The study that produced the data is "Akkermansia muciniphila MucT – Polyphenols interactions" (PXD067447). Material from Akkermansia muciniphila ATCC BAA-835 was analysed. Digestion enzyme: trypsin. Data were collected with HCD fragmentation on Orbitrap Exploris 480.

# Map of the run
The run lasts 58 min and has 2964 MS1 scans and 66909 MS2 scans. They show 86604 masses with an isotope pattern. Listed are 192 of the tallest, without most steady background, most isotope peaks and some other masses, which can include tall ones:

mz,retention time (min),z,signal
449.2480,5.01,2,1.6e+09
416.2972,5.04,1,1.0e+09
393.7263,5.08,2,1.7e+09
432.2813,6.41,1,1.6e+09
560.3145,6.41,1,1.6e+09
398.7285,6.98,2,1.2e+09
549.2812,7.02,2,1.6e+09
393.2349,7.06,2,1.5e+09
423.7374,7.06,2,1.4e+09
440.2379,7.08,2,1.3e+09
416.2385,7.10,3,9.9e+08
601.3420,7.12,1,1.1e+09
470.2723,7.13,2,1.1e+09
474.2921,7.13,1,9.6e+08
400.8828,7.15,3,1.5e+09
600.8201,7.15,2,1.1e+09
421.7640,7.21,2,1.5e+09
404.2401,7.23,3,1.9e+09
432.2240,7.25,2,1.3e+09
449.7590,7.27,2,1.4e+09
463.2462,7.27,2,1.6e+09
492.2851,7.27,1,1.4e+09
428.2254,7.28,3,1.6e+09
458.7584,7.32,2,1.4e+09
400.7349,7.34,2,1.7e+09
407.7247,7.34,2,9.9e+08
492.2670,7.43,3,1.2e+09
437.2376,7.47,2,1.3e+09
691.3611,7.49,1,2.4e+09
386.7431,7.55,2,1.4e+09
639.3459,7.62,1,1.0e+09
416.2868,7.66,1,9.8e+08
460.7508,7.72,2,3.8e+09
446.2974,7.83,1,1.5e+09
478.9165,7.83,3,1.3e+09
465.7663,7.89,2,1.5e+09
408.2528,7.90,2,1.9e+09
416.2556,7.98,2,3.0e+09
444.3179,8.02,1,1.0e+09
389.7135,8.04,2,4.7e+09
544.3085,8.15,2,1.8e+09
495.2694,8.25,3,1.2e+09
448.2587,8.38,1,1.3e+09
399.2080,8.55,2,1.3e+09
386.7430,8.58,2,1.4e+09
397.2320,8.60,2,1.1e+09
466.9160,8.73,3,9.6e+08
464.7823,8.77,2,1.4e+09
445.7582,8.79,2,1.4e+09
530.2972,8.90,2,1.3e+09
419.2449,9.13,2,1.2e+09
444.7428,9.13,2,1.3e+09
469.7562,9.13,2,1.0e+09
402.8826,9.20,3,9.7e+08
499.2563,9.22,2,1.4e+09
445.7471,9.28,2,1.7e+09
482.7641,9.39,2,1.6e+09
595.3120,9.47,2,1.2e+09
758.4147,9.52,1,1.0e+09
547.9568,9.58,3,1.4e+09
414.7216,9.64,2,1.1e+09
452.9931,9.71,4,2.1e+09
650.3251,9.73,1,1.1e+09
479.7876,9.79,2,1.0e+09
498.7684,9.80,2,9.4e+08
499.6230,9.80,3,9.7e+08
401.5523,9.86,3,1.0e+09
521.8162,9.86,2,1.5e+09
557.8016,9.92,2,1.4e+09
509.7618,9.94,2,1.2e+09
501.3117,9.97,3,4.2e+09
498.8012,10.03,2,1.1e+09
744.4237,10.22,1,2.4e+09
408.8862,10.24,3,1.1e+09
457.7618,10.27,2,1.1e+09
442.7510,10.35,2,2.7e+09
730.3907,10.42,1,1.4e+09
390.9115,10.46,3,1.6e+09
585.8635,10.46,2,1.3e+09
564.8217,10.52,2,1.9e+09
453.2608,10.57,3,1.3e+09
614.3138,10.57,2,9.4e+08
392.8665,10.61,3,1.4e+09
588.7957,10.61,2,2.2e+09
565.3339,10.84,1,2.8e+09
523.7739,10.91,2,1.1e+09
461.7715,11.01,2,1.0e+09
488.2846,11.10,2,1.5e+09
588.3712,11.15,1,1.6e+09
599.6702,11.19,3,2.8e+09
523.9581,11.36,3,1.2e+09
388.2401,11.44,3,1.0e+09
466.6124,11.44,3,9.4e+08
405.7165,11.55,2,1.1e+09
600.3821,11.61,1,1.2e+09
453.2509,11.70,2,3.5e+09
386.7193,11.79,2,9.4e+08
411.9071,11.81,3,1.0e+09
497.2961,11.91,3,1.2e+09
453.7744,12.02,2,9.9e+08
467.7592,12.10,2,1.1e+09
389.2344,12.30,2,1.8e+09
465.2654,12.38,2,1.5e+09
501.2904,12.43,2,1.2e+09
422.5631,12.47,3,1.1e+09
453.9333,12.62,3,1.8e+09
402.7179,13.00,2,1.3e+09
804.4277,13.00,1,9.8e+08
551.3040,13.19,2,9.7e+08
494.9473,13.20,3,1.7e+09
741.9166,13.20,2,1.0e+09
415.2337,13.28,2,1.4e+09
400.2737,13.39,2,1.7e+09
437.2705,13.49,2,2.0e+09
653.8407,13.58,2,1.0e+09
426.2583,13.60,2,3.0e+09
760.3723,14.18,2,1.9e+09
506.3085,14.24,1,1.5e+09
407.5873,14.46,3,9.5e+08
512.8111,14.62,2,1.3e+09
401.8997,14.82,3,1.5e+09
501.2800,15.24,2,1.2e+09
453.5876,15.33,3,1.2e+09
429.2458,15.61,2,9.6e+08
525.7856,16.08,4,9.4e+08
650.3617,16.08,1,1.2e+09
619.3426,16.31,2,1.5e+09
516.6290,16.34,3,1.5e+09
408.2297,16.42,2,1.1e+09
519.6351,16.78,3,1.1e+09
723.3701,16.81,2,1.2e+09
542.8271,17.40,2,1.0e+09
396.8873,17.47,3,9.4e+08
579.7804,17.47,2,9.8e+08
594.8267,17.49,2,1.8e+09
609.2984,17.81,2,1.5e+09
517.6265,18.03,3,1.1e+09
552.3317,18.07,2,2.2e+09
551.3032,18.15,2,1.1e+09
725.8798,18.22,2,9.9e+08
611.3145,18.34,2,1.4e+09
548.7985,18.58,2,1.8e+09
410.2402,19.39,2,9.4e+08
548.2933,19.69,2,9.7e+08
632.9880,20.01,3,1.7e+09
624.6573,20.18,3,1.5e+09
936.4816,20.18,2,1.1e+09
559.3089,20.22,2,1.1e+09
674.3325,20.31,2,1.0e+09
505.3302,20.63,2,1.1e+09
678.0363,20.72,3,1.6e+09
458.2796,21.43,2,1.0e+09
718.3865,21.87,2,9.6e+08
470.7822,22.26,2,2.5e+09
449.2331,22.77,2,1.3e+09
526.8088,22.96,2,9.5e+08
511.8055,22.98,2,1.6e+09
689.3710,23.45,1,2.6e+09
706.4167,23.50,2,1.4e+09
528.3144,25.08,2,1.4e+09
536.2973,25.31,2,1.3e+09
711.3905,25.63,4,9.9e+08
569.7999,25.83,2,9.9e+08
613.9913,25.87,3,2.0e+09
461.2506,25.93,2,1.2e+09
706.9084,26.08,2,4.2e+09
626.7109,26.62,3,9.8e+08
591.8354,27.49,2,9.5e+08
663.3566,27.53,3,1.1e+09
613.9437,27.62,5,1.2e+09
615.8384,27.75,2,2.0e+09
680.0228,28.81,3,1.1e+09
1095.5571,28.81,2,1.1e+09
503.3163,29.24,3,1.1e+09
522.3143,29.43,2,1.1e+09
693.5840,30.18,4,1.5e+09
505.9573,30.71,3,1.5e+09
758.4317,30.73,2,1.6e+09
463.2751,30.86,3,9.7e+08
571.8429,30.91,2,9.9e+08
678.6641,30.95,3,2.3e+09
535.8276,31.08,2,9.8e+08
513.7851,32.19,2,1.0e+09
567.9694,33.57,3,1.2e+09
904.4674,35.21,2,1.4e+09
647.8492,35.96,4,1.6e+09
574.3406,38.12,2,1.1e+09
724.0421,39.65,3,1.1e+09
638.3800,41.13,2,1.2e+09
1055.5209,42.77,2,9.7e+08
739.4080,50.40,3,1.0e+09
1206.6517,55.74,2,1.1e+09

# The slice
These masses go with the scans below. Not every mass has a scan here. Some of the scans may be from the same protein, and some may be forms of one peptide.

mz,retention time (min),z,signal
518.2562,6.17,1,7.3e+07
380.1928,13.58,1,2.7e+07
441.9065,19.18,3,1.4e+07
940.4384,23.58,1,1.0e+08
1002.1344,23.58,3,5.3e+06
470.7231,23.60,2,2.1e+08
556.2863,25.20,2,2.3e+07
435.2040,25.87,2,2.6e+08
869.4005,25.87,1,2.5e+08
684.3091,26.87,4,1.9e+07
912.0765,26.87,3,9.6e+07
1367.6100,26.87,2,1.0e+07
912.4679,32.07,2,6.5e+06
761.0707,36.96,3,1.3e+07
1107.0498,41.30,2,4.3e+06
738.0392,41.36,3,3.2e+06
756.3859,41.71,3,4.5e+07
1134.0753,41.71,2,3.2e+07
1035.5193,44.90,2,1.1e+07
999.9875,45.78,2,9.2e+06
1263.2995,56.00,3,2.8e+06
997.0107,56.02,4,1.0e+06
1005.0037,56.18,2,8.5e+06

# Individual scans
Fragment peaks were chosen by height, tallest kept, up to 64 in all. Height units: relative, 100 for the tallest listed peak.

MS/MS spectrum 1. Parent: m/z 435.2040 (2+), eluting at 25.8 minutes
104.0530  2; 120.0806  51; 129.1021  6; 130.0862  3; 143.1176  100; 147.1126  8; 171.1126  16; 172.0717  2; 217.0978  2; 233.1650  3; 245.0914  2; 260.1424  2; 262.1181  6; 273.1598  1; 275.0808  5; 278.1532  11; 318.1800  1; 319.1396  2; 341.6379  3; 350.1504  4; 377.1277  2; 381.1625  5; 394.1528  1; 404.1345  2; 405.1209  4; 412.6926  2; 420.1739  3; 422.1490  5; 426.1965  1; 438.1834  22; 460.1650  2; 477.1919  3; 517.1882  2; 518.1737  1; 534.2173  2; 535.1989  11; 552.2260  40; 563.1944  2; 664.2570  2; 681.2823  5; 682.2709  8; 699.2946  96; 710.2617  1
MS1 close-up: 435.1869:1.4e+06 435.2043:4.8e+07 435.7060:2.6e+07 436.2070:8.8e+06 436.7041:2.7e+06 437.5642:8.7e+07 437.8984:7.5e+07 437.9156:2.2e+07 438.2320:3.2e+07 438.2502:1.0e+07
Hits:
* GLFNGCMK - 99%
From: Phosphoenolpyruvate carboxykinase [GTP] (pckG, B2URF0)
Fragment matches: 104.0530 immonium M, 120.0806 immonium F, 129.1021 y1-18, 130.0862 y1-17, 143.1176 a2, 147.1126 y1, 171.1126 b2, 172.0717 internal NG, 260.1424 y2-18, 262.1181 internal FN, 275.0808 internal NGC, 278.1532 y2, 318.1800 b3, 319.1396 internal FNG, 341.6379 y6-17^2, 350.1504 y6^2, 381.1625 y3, 420.1739 y4-18, 422.1490 internal FNGC, 426.1965 p-18^2, 438.1834 y4, 535.1989 y5-17, 552.2260 y5, 682.2709 y6-17, 699.2946 y6

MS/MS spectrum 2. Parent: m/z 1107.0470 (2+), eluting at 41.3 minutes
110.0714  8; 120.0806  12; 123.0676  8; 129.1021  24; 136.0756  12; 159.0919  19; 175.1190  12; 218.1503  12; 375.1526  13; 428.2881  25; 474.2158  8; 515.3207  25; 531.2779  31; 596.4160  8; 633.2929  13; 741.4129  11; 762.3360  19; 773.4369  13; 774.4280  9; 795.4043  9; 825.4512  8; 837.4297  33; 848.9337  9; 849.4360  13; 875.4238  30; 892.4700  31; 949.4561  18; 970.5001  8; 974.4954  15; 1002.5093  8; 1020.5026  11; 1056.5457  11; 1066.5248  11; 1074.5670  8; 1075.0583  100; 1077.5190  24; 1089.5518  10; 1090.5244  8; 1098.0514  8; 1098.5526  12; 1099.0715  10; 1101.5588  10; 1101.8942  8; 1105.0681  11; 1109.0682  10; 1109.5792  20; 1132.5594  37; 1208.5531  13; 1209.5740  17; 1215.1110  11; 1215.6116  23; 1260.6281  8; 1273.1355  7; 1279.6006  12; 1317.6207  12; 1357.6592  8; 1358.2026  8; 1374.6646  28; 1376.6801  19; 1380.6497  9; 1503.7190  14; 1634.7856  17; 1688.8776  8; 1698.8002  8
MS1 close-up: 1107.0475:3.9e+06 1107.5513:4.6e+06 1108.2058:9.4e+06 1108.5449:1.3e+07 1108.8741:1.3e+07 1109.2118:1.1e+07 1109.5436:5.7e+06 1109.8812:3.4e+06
Hits:
* GRTM[Oxidation]YVIPFCMGPLDSPLAK selected as M+1 - 75%
From: Phosphoenolpyruvate carboxykinase [GTP] (pckG, B2URF0), if the peptide is right
Fragment matches: 120.0806 immonium F, 129.1021 y1-18, 136.0756 immonium Y, 218.1503 y2, 428.2881 y4, 515.3207 y5, 773.4369 b7-64, 837.4297 b7, 1357.6592 y13-18

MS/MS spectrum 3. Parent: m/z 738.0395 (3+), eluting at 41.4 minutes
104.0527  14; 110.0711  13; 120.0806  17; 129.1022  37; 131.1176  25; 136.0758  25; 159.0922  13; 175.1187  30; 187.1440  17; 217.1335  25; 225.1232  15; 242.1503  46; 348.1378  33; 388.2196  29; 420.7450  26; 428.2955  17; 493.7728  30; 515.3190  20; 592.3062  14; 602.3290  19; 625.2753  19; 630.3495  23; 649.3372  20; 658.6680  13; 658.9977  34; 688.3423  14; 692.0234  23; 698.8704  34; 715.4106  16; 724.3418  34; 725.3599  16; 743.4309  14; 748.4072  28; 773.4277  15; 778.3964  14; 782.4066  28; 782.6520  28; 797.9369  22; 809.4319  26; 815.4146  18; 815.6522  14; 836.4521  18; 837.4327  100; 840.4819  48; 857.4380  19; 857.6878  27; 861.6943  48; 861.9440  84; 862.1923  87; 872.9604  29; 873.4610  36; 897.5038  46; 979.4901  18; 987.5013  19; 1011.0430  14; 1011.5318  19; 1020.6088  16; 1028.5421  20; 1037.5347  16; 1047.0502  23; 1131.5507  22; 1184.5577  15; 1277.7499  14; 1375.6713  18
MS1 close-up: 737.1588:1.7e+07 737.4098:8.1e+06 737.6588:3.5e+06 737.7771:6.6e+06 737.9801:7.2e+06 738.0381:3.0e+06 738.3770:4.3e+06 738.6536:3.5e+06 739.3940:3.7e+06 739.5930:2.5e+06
Hits:
* GRTM[Oxidation]YVIPFCMGPLDSPLAK - 99%
From: Phosphoenolpyruvate carboxykinase [GTP] (pckG, B2URF0)
Fragment matches: 104.0527 immonium M, 120.0806 immonium F, 129.1022 y1-18, 136.0758 immonium Y, 348.1378 internal PFC, 420.7450 y8^2, 515.3190 y5, 625.2753 b5, 630.3495 y6, 688.3423 y13^2, 724.3418 b6, 743.4309 y7, 773.4277 b7-64, 809.4319 a7, 837.4327 b7, 840.4819 y8, 897.5038 y9, 1028.5421 y10, 1131.5507 y11, 1184.5577 b10, 1375.6713 y13

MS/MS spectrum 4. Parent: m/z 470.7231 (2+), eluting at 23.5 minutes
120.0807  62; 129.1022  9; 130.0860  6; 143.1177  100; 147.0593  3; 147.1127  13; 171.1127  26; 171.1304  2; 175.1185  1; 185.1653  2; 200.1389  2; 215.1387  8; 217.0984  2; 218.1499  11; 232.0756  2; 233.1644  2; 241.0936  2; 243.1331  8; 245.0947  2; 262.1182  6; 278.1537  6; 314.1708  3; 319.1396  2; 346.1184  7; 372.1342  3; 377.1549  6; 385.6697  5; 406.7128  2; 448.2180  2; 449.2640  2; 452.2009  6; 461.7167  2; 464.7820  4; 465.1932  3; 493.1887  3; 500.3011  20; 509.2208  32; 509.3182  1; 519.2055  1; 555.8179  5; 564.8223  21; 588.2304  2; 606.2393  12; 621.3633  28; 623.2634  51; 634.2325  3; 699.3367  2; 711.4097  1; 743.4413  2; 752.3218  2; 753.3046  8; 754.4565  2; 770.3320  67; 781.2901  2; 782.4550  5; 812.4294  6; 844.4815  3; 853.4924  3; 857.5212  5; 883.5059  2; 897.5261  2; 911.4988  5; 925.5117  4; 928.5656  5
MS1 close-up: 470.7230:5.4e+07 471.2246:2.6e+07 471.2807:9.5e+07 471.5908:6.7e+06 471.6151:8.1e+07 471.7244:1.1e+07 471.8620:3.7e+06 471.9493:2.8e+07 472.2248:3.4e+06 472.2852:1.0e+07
Compared with scan 1, this peptide measures about 71.04 Da heavier. Shared peaks include scan 1's b2, y1 and y2. Shifted by that mass, divided by the ion's charge: that scan's y3 to 452.2009, y4 to 509.2208, y5 to 623.2634, y6 to 770.3320, y6^2 to 385.6697.
Hits:
* GLFNGC[Propionamide]MK - 90%
From: Phosphoenolpyruvate carboxykinase [GTP] (pckG, B2URF0)
Fragment matches: 120.0807 immonium F, 129.1022 y1-18, 130.0860 y1-17, 143.1177 a2, 147.1127 y1, 171.1127 b2, 232.0756 internal GC[Propionamide], 262.1182 internal FN, 278.1537 y2, 319.1396 internal FNG, 346.1184 internal NGC[Propionamide], 377.1549 y6-17^2, 385.6697 y6^2, 452.2009 y3, 461.7167 p-18^2, 493.1887 internal FNGC[Propionamide], 509.2208 y4, 606.2393 y5-17, 623.2634 y5, 753.3046 y6-17, 770.3320 y6

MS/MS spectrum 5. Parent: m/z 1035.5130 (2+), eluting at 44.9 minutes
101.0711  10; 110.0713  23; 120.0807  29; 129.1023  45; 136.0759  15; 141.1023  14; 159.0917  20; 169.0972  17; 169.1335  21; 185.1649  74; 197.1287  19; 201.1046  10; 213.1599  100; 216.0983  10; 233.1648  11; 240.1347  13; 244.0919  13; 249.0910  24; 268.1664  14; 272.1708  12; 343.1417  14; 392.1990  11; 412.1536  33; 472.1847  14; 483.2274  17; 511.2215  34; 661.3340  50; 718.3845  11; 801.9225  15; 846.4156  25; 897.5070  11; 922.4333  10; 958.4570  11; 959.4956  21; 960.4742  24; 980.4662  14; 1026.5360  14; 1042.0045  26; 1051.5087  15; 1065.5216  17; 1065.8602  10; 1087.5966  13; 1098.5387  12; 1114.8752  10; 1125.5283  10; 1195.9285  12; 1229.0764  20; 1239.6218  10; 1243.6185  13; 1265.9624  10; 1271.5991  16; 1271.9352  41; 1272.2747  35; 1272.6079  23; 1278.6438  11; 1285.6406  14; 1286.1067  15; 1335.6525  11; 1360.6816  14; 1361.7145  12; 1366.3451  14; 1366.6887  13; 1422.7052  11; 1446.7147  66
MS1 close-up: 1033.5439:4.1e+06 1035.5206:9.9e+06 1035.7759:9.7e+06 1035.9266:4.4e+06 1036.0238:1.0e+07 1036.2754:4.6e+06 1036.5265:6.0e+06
Hits: unidentified

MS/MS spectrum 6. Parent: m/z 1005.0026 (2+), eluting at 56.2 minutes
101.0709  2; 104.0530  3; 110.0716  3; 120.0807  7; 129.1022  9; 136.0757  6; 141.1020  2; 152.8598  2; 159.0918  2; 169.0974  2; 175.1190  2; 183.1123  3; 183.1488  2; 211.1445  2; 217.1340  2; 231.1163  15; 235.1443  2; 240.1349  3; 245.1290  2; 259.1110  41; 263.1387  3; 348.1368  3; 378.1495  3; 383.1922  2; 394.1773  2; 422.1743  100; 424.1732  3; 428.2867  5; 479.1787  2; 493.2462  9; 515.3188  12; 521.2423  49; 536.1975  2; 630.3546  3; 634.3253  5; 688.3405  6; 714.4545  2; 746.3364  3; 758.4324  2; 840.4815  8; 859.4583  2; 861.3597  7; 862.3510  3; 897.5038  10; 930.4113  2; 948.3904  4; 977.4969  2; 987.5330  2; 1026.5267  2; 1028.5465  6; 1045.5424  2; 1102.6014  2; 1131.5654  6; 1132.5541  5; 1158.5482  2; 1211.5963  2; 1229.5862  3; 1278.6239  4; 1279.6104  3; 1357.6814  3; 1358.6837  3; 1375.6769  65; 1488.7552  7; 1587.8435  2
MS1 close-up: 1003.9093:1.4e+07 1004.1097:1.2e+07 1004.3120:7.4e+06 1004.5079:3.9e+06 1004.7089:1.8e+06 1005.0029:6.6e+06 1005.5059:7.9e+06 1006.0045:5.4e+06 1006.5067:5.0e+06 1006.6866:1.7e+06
Relative to scan 3, this peptide measures about 203.11 Da lighter. Recurring here: that scan's y5, y8, y9, y10, y13 and y13^2. Shifted by that mass: that scan's b5 to 422.1743 (b3 here), b6 to 521.2423 (b4 here), b7 to 634.3253 (b5 here).
Hits:
* [Delta:H(2)C(2)]-TMYVIPFCMGPLDSPLAK - 85%
From: Phosphoenolpyruvate carboxykinase [GTP] (pckG, B2URF0)
Fragment matches: 104.0530 immonium M, 120.0807 immonium F, 129.1022 y1-18, 136.0757 immonium Y, 183.1488 internal IP-28, 211.1445 internal IP, 217.1340 internal PF-28, 231.1163 a2, 235.1443 internal YV-28, 245.1290 internal PF, 259.1110 b2, 263.1387 internal YV, 348.1368 internal PFC, 383.1922 internal GPLD, 394.1773 a3, 422.1743 b3, 428.2867 y4, 479.1787 internal PFCM, 493.2462 a4, 515.3188 y5, 521.2423 b4, 536.1975 internal PFCMG, 634.3253 b5, 688.3405 y13^2, 840.4815 y8, 897.5038 y9, 1028.5465 y10, 1278.6239 y12, 1375.6769 y13, 1488.7552 y14

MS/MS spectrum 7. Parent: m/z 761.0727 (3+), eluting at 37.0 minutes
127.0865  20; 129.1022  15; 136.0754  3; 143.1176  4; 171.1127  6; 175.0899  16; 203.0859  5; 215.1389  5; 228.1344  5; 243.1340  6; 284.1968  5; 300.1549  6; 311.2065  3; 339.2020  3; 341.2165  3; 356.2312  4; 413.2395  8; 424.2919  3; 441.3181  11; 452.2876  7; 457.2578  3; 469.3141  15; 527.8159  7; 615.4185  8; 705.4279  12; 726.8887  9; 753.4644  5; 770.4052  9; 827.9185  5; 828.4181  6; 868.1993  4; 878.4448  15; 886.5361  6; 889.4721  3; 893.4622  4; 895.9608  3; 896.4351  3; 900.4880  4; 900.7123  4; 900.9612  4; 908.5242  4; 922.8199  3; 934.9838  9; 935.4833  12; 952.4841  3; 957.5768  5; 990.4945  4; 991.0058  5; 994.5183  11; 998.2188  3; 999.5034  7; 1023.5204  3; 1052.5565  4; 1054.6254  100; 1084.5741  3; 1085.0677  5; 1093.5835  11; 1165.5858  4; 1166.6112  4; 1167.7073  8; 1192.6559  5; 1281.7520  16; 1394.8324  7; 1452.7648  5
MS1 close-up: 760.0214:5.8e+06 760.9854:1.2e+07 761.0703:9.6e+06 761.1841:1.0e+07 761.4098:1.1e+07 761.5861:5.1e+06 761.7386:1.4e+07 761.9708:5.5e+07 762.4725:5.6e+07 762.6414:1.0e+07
Hits:
* IGIEITDSPYVVTNMRIMTK - 99%
From: Phosphoenolpyruvate carboxykinase [GTP] (pckG, B2URF0)
Fragment matches: 129.1022 y1-18, 136.0754 immonium Y, 143.1176 a2, 171.1127 b2, 284.1968 b3, 300.1549 internal GIE, 413.2395 b4, 726.8887 y12^2, 770.4052 y13^2, 827.9185 y14^2, 828.4181 y14^2 iso1, 878.4448 y15^2, 893.4622 y7, 934.9838 y16^2, 935.4833 y16^2 iso1, 990.4945 y17-18^2, 994.5183 y8, 999.5034 y17^2, 1093.5835 y9, 1192.6559 y10, 1452.7648 y12
Likely interfering peptide: KLNLPAGVDITIRI [z=2] - 356.2312 b3, 469.3141 b4, 615.4185 y5, 886.5361 y8, 908.5242 b9, 957.5768 y9, 1054.6254 y10, 1167.7073 y11, 1281.7520 y12, 1394.8324 y13

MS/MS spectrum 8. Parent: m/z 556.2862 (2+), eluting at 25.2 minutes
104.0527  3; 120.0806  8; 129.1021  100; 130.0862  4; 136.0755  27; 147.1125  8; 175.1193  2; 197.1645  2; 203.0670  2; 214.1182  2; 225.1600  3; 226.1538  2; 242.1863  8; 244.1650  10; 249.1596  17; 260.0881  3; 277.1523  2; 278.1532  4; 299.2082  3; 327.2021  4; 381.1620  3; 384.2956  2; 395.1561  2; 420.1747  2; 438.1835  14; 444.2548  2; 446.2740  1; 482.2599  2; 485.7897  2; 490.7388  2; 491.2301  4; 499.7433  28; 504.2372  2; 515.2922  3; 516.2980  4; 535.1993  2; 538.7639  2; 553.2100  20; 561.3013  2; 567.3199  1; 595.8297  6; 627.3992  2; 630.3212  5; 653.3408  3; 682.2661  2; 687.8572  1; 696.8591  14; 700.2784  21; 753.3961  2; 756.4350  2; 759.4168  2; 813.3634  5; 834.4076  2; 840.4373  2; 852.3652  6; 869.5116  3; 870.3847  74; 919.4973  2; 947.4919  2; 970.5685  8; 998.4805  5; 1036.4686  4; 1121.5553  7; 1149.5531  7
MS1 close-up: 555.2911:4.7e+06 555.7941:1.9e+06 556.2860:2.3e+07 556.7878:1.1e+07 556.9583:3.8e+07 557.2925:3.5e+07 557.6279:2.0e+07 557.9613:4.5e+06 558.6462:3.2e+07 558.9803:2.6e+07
Relative to scan 1, this peptide measures about 242.16 Da heavier. The peaks in common include that scan's y1, y2, y3 and y4.
Hits:
* LKGLFN[Deamidated]GCMK - 99%
From: Phosphoenolpyruvate carboxykinase [GTP] (pckG, B2URF0)
Fragment matches: 104.0527 immonium M, 120.0806 immonium F, 129.1021 y1-18, 130.0862 y1-17, 147.1125 y1, 225.1600 b2-17, 242.1863 b2, 278.1532 y2, 299.2082 b3, 381.1620 y3, 420.1747 y4-18, 438.1835 y4, 446.2740 internal KGLF, 491.2301 y9-17^2, 499.7433 y9^2, 553.2100 y5, 700.2784 y6, 813.3634 y7, 870.3847 y8, 998.4805 y9

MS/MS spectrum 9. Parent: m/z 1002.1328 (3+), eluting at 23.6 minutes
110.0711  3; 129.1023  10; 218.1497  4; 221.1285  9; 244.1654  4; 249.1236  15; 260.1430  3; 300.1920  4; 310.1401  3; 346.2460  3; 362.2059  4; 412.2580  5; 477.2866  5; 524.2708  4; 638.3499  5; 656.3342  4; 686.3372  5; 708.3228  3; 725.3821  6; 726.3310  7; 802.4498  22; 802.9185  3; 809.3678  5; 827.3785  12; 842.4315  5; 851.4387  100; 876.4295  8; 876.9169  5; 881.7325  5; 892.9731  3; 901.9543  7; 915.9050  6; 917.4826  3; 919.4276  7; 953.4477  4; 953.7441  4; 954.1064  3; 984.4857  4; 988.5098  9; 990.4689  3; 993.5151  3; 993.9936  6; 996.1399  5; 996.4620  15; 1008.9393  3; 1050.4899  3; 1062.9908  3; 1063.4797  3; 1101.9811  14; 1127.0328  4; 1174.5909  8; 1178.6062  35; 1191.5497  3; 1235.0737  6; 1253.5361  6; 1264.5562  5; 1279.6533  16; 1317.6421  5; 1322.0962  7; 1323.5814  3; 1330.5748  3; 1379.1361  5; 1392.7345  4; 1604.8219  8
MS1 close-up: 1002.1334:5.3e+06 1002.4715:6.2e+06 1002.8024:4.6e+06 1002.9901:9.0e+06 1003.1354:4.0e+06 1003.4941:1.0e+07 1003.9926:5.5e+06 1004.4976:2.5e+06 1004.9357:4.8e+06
Hits:
* TFIC[Propionamide]SEKEEDAGPTNHWADPVEMKAK - 90%
From: Phosphoenolpyruvate carboxykinase [GTP] (pckG, B2URF0)
Fragment matches: 110.0711 immonium H, 129.1023 y1-18, 218.1497 y2, 221.1285 a2, 249.1236 b2, 346.2460 y3, 362.2059 b3, 477.2866 y4, 656.3342 y11^2, 802.4498 y7, 876.4295 y16^2, 881.7325 y23^3, 915.9050 b16^2, 917.4826 y8, 919.4276 y24^3, 988.5098 y9, 996.1399 p-18^3, 996.4620 p-17^3, 1008.9393 b17^2, 1062.9908 y19^2, 1101.9811 b19^2, 1127.0328 y20^2, 1174.5909 y10, 1191.5497 y21^2, 1235.0737 y22^2, 1253.5361 b10, 1264.5562 b22^2, 1322.0962 y23^2

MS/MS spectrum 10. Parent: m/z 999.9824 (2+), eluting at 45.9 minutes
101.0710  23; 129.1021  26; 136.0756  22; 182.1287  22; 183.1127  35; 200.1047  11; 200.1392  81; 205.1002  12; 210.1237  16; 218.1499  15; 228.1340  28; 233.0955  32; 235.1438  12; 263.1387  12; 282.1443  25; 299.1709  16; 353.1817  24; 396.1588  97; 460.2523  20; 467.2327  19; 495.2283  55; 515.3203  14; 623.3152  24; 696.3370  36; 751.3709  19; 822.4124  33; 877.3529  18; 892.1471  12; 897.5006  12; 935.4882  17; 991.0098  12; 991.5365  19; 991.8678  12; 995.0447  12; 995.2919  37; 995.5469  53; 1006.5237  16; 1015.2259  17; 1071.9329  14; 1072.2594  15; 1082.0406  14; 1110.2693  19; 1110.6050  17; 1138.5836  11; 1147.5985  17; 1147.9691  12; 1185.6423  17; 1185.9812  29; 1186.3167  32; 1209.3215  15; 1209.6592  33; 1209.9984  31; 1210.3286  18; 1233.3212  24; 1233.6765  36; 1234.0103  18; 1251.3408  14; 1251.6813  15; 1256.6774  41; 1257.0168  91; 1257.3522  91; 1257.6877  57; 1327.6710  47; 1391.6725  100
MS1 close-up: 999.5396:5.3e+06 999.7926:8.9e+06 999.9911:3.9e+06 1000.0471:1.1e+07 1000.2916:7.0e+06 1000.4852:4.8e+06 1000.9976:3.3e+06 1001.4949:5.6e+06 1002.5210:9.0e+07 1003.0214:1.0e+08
Hits:
* TMYVIPFCM[Oxidation]GPLDSPLAK - 90%
From: Phosphoenolpyruvate carboxykinase [GTP] (pckG, B2URF0)
Fragment matches: 129.1021 y1-18, 136.0756 immonium Y, 200.1392 y2-18, 205.1002 a2, 218.1499 y2, 233.0955 b2, 396.1588 b3, 467.2327 a4, 495.2283 b4, 515.3203 y5, 696.3370 y13^2, 897.5006 y9, 1327.6710 y13-64, 1391.6725 y13
Likely interfering peptide: QVAAANLDVARKQLELLLAGSREEDVAQALAQYNQAK [z=4] - 228.1340 b2, 299.1709 b3, 460.2523 y4, 623.3152 y5, 751.3709 y6, 822.4124 y7, 935.4882 y8

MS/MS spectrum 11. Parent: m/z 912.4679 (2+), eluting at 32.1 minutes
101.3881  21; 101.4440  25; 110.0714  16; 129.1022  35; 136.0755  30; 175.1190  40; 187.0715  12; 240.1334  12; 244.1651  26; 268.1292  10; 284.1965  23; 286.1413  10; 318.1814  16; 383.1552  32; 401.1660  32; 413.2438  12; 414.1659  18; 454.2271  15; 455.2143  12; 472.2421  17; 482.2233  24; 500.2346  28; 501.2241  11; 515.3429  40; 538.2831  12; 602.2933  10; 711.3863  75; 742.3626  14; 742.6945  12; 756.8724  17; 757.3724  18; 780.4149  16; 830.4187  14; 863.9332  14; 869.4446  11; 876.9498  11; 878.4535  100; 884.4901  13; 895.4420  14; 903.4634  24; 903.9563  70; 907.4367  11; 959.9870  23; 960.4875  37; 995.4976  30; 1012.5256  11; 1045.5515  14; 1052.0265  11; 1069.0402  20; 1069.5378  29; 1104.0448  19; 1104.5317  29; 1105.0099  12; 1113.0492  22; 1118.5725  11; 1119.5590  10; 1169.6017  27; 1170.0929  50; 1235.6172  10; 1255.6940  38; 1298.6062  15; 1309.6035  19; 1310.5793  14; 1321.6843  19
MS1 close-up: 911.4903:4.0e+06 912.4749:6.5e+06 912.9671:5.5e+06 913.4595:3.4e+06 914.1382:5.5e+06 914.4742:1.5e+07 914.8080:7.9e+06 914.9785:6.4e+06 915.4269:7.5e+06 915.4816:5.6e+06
Against scan 7, this peptide measures about 457.28 Da lighter. The peaks in common include that scan's b3 and b4. Shifted by that mass: that scan's y12 to 995.4976 (y8 here).
Hits:
* IGIEITDSPYVVTNM[Oxidation]R - 90%
From: Phosphoenolpyruvate carboxykinase [GTP] (pckG, B2URF0)
Fragment matches: 136.0755 immonium Y, 175.1190 y1, 284.1965 b3, 413.2438 b4, 903.4634 p-18^2, 903.9563 p-17^2, 995.4976 y8, 1298.6062 y11
Likely interfering peptide: EGVDVVFAYPGGASMPIHQALSHQPK [z=3] - 187.0715 b2, 244.1651 y2, 286.1413 b3, 401.1660 b4, 500.2346 b5, 1045.5515 y9, 1255.6940 y11

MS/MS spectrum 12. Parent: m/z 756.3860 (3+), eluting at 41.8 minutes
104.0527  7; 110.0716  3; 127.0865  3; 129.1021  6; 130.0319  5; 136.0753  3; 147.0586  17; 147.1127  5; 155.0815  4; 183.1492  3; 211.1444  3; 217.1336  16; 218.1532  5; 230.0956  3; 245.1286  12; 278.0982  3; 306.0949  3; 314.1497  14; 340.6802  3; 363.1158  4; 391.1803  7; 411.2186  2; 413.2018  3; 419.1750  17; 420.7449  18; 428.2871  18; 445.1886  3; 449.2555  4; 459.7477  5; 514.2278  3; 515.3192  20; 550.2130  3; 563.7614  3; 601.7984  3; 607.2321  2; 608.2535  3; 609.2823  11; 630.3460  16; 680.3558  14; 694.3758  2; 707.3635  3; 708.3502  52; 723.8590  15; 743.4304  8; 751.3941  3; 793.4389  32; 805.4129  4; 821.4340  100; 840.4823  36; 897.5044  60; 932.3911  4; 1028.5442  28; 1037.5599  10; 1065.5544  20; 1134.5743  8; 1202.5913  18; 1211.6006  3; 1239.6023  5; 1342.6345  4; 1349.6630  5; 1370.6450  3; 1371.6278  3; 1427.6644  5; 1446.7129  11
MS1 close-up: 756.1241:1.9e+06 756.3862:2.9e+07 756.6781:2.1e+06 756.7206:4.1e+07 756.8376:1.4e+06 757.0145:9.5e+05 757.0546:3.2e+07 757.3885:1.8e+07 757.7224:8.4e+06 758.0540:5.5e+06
Compared with scan 3, the neutral mass is about 55.04 Da heavier. Recurring here: scan 3's y5, y6, y7, y8, y8^2, y9 and y10. Shifted by that mass: scan 3's b10 to 1239.6023.
Hits:
* GRTMYVIPFC[Propionamide]MGPLDSPLAK - 90%
From: Phosphoenolpyruvate carboxykinase [GTP] (pckG, B2URF0)
Fragment matches: 104.0527 immonium M, 127.0865 internal GP-28, 129.1021 y1-18, 136.0753 immonium Y, 147.1127 y1, 155.0815 internal GP, 183.1492 internal IP-28, 211.1444 internal IP, 217.1336 internal PF-28, 218.1532 y2, 245.1286 internal PF, 278.0982 internal C[Propionamide]M-28, 306.0949 internal C[Propionamide]M, 363.1158 internal C[Propionamide]MG, 411.2186 b7^2, 413.2018 internal PLDS, 419.1750 internal PFC[Propionamide], 420.7449 y8^2, 428.2871 y4, 449.2555 y9^2, 459.7477 b8^2, 515.3192 y5, 550.2130 internal PFC[Propionamide]M, 601.7984 y11^2, 609.2823 b5, 630.3460 y6, 680.3558 a6, 708.3502 b6, 723.8590 y13^2, 743.4304 y7, 793.4389 a7, 821.4340 b7, 840.4823 y8, 897.5044 y9, 1028.5442 y10, 1037.5599 a9, 1065.5544 b9, 1202.5913 y11, 1211.6006 a10, 1239.6023 b10, 1349.6630 y12, 1370.6450 b11, 1427.6644 b12, 1446.7129 y13

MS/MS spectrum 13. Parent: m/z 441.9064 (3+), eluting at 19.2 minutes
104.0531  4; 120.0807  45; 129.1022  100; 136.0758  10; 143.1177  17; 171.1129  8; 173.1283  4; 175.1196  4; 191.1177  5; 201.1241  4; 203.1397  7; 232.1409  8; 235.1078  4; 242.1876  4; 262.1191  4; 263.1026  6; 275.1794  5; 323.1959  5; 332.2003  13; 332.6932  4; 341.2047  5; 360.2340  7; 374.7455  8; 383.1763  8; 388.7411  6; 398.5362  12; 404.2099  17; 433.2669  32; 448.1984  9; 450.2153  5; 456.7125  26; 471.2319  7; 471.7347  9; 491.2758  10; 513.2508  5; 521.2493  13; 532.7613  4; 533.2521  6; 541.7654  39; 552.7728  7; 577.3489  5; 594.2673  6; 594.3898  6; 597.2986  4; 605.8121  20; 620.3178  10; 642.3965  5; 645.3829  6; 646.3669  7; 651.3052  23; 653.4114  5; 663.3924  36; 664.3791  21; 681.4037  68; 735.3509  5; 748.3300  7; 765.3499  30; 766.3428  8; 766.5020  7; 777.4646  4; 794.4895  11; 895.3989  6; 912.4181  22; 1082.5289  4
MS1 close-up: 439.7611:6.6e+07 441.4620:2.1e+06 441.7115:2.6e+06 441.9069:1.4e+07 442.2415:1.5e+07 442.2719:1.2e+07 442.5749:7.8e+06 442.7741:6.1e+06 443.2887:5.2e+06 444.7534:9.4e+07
Compared with scan 8, this peptide measures about 212.14 Da heavier. Shared peaks include scan 8's b2. Moved by the same mass, divided by the ion's charge: that scan's y5 to 765.3499 (y7 here), y6 to 912.4181 (y8 here), y8 to 1082.5289 (y10 here), y9^2 to 605.8121 (y11^2 here).
Hits:
* LKGLFNGCMKGR - 99%
From: Phosphoenolpyruvate carboxykinase [GTP] (pckG, B2URF0)
Fragment matches: 104.0531 immonium M, 120.0807 immonium F, 175.1196 y1, 232.1409 y2, 242.1876 b2, 360.2340 y3, 383.1763 y7^2, 404.2099 y11^3, 448.1984 y8-17^2, 456.7125 y8^2, 491.2758 y4, 513.2508 y9^2, 533.2521 y10-17^2, 541.7654 y10^2, 597.2986 y11-17^2, 605.8121 y11^2, 651.3052 y6, 748.3300 y7-17, 765.3499 y7, 895.3989 y8-17, 912.4181 y8, 1082.5289 y10

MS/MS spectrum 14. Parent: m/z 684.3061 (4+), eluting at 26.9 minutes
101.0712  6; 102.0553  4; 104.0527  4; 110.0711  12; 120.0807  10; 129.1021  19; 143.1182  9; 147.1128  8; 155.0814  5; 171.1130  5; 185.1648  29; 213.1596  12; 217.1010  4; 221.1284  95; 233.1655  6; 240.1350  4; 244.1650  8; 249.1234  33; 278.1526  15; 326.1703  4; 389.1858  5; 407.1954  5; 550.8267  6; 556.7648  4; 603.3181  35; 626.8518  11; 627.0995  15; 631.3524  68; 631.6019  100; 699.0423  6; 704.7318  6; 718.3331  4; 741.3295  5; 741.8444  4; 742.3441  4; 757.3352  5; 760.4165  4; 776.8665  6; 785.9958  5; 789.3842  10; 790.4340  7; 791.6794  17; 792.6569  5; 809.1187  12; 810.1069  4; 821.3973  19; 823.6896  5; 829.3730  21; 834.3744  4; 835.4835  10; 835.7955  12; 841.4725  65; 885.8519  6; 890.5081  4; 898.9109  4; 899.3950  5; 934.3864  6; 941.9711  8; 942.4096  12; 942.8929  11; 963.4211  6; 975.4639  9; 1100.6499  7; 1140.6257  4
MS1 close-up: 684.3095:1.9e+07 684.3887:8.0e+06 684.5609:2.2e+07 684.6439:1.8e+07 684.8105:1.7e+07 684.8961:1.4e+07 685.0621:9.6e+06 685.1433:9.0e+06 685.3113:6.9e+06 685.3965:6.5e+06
Relative to scan 9, the neutral mass is about 270.18 Da lighter. Recurring here: that scan's b2. Shifted by that mass, divided by the ion's charge: scan 9's y23^3 to 791.6794 (y21^3 here), y24^3 to 829.3730 (y22^3 here).
Hits:
* TFICSEKEEDAGPTNHWADPVEMK - 99%
From: Phosphoenolpyruvate carboxykinase [GTP] (pckG, B2URF0)
Fragment matches: 102.0553 immonium E, 104.0527 immonium M, 110.0711 immonium H, 120.0807 immonium F, 129.1021 y1-18, 147.1128 y1, 221.1284 a2, 249.1234 b2, 278.1526 y2, 326.1703 internal PVE, 389.1858 y3-18, 407.1954 y3, 556.7648 y9^2, 603.3181 y5, 757.3352 y20^3, 776.8665 y14^2, 789.3842 y7, 791.6794 y21^3, 829.3730 y22^3, 834.3744 y15^2, 898.9109 y16^2, 963.4211 y17^2, 975.4639 y8

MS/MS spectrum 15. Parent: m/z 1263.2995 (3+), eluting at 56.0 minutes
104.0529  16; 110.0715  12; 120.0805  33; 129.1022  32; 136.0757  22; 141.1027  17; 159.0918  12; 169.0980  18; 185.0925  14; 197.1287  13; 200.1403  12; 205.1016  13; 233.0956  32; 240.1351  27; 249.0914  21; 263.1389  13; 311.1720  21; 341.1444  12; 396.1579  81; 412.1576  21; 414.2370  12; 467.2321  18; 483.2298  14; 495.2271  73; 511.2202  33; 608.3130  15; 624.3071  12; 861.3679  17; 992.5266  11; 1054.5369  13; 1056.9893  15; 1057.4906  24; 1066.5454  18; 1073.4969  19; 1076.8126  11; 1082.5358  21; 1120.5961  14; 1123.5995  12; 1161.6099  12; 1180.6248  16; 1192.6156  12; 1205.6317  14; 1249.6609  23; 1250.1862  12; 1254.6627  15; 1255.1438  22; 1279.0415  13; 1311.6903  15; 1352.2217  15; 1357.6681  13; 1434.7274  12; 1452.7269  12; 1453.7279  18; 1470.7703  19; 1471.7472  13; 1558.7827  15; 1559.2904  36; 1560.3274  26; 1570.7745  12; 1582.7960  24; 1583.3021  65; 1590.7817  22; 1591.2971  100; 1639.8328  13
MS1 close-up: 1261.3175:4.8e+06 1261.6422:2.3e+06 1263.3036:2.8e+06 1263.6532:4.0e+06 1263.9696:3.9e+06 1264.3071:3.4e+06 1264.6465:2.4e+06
Hits:
* TMYVIPFCMGPLDSPLAKIGIEITDSPYVVTNM[Oxidation]R - 30%
* TMYVIPFCM[Oxidation]GPLDSPLAKIGIEITDSPYVVTNMR - 25%
The doubt is over which residue is modified.
From: Phosphoenolpyruvate carboxykinase [GTP] (pckG, B2URF0), if the peptide is right
Fragment matches for the leading candidate: 104.0529 immonium M, 120.0805 immonium F, 136.0757 immonium Y, 205.1016 a2, 233.0956 b2, 396.1579 b3, 414.2370 internal VVTN, 467.2321 a4, 495.2271 b4, 608.3130 b5, 1082.5358 y9, 1590.7817 y29^2

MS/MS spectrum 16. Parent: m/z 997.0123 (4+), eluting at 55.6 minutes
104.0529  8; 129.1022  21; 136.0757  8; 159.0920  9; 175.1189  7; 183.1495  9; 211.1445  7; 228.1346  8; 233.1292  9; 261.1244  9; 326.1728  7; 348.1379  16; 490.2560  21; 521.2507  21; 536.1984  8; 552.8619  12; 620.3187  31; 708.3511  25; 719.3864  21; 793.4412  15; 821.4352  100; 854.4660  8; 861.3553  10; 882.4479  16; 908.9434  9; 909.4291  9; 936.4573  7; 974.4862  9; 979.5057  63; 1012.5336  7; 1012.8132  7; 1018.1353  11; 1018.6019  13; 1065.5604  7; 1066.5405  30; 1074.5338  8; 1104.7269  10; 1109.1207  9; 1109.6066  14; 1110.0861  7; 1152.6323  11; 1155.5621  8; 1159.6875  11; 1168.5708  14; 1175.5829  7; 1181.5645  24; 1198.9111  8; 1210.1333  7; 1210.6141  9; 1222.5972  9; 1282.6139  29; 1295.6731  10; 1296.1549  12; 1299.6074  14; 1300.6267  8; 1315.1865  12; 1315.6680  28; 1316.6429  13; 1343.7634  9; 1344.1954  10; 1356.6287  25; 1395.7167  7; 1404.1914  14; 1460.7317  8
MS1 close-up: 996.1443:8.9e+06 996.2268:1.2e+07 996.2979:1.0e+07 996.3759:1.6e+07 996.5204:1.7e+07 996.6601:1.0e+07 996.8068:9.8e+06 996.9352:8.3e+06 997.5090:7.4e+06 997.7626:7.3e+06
Compared with scan 12, the neutral mass is about 1717.88 Da heavier. The peaks in common include that scan's b6, b7 and b9. Moved by the same mass, divided by the ion's charge: scan 12's y11^2 to 1460.7317 (y27^2 here).
Hits:
* GRTMYVIPFCMGPLDSPLAKIGIEITDSPYVVTNMR - 99%
From: Phosphoenolpyruvate carboxykinase [GTP] (pckG, B2URF0)
Fragment matches: 104.0529 immonium M, 136.0757 immonium Y, 175.1189 y1, 183.1495 internal IP-28, 211.1445 internal IP, 261.1244 y4^2, 326.1728 internal PLD, 348.1379 internal PFC, 490.2560 y8^2, 521.2507 y4, 536.1984 internal PFCMG, 620.3187 y5, 708.3511 b6, 719.3864 y6, 793.4412 a7, 821.4352 b7, 882.4479 y7, 979.5057 y8, 1065.5604 b9, 1066.5405 y9, 1109.1207 y20^2, 1152.6323 y21^2, 1168.5708 b10, 1181.5645 y10, 1210.1333 y22^2, 1282.6139 y11, 1295.6731 b24^2, 1299.6074 b11, 1315.1865 y24^2, 1356.6287 b12, 1395.7167 y12, 1460.7317 y27^2

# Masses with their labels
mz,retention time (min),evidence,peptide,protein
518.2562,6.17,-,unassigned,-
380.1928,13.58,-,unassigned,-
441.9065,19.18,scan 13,LKGLFNGCMKGR,pckG
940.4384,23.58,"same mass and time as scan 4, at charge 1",GLFNGC[Propionamide]MK,pckG
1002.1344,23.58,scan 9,TFIC[Propionamide]SEKEEDAGPTNHWADPVEMKAK,pckG
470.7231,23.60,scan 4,GLFNGC[Propionamide]MK,pckG
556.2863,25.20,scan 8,LKGLFN[Deamidated]GCMK,pckG
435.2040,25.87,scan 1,GLFNGCMK,pckG
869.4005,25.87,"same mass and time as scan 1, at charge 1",GLFNGCMK,pckG
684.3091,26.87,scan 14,TFICSEKEEDAGPTNHWADPVEMK,pckG
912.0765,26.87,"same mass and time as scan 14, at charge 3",TFICSEKEEDAGPTNHWADPVEMK,pckG
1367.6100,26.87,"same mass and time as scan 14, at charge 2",TFICSEKEEDAGPTNHWADPVEMK,pckG
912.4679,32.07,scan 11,IGIEITDSPYVVTNM[Oxidation]R,pckG
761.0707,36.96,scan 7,IGIEITDSPYVVTNMRIMTK,pckG
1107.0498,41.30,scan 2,GRTM[Oxidation]YVIPFCMGPLDSPLAK selected as M+1 (uncertain),"pckG, if the peptide is right"
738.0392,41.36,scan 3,GRTM[Oxidation]YVIPFCMGPLDSPLAK,pckG
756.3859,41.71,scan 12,GRTMYVIPFC[Propionamide]MGPLDSPLAK,pckG
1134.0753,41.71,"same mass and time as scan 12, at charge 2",GRTMYVIPFC[Propionamide]MGPLDSPLAK,pckG
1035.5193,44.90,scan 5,unassigned,-
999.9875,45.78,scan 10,TMYVIPFCM[Oxidation]GPLDSPLAK,pckG
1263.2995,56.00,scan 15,TMYVIPFCMGPLDSPLAKIGIEITDSPYVVTNM[Oxidation]R (only a guess),"pckG, if the peptide is right"
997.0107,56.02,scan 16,GRTMYVIPFCMGPLDSPLAKIGIEITDSPYVVTNMR,pckG
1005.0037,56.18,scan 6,[Delta:H(2)C(2)]-TMYVIPFCMGPLDSPLAK,pckG

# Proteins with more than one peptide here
- Scans 1, 3, 4, 6, 7, 8, 9, 10, 11, 12, 13, 14 and 16: 10 peptides of Phosphoenolpyruvate carboxykinase [GTP] (pckG, B2URF0). These scans cover residues 75-150 of its 608 residues. Scans 2 and 15 may belong here too.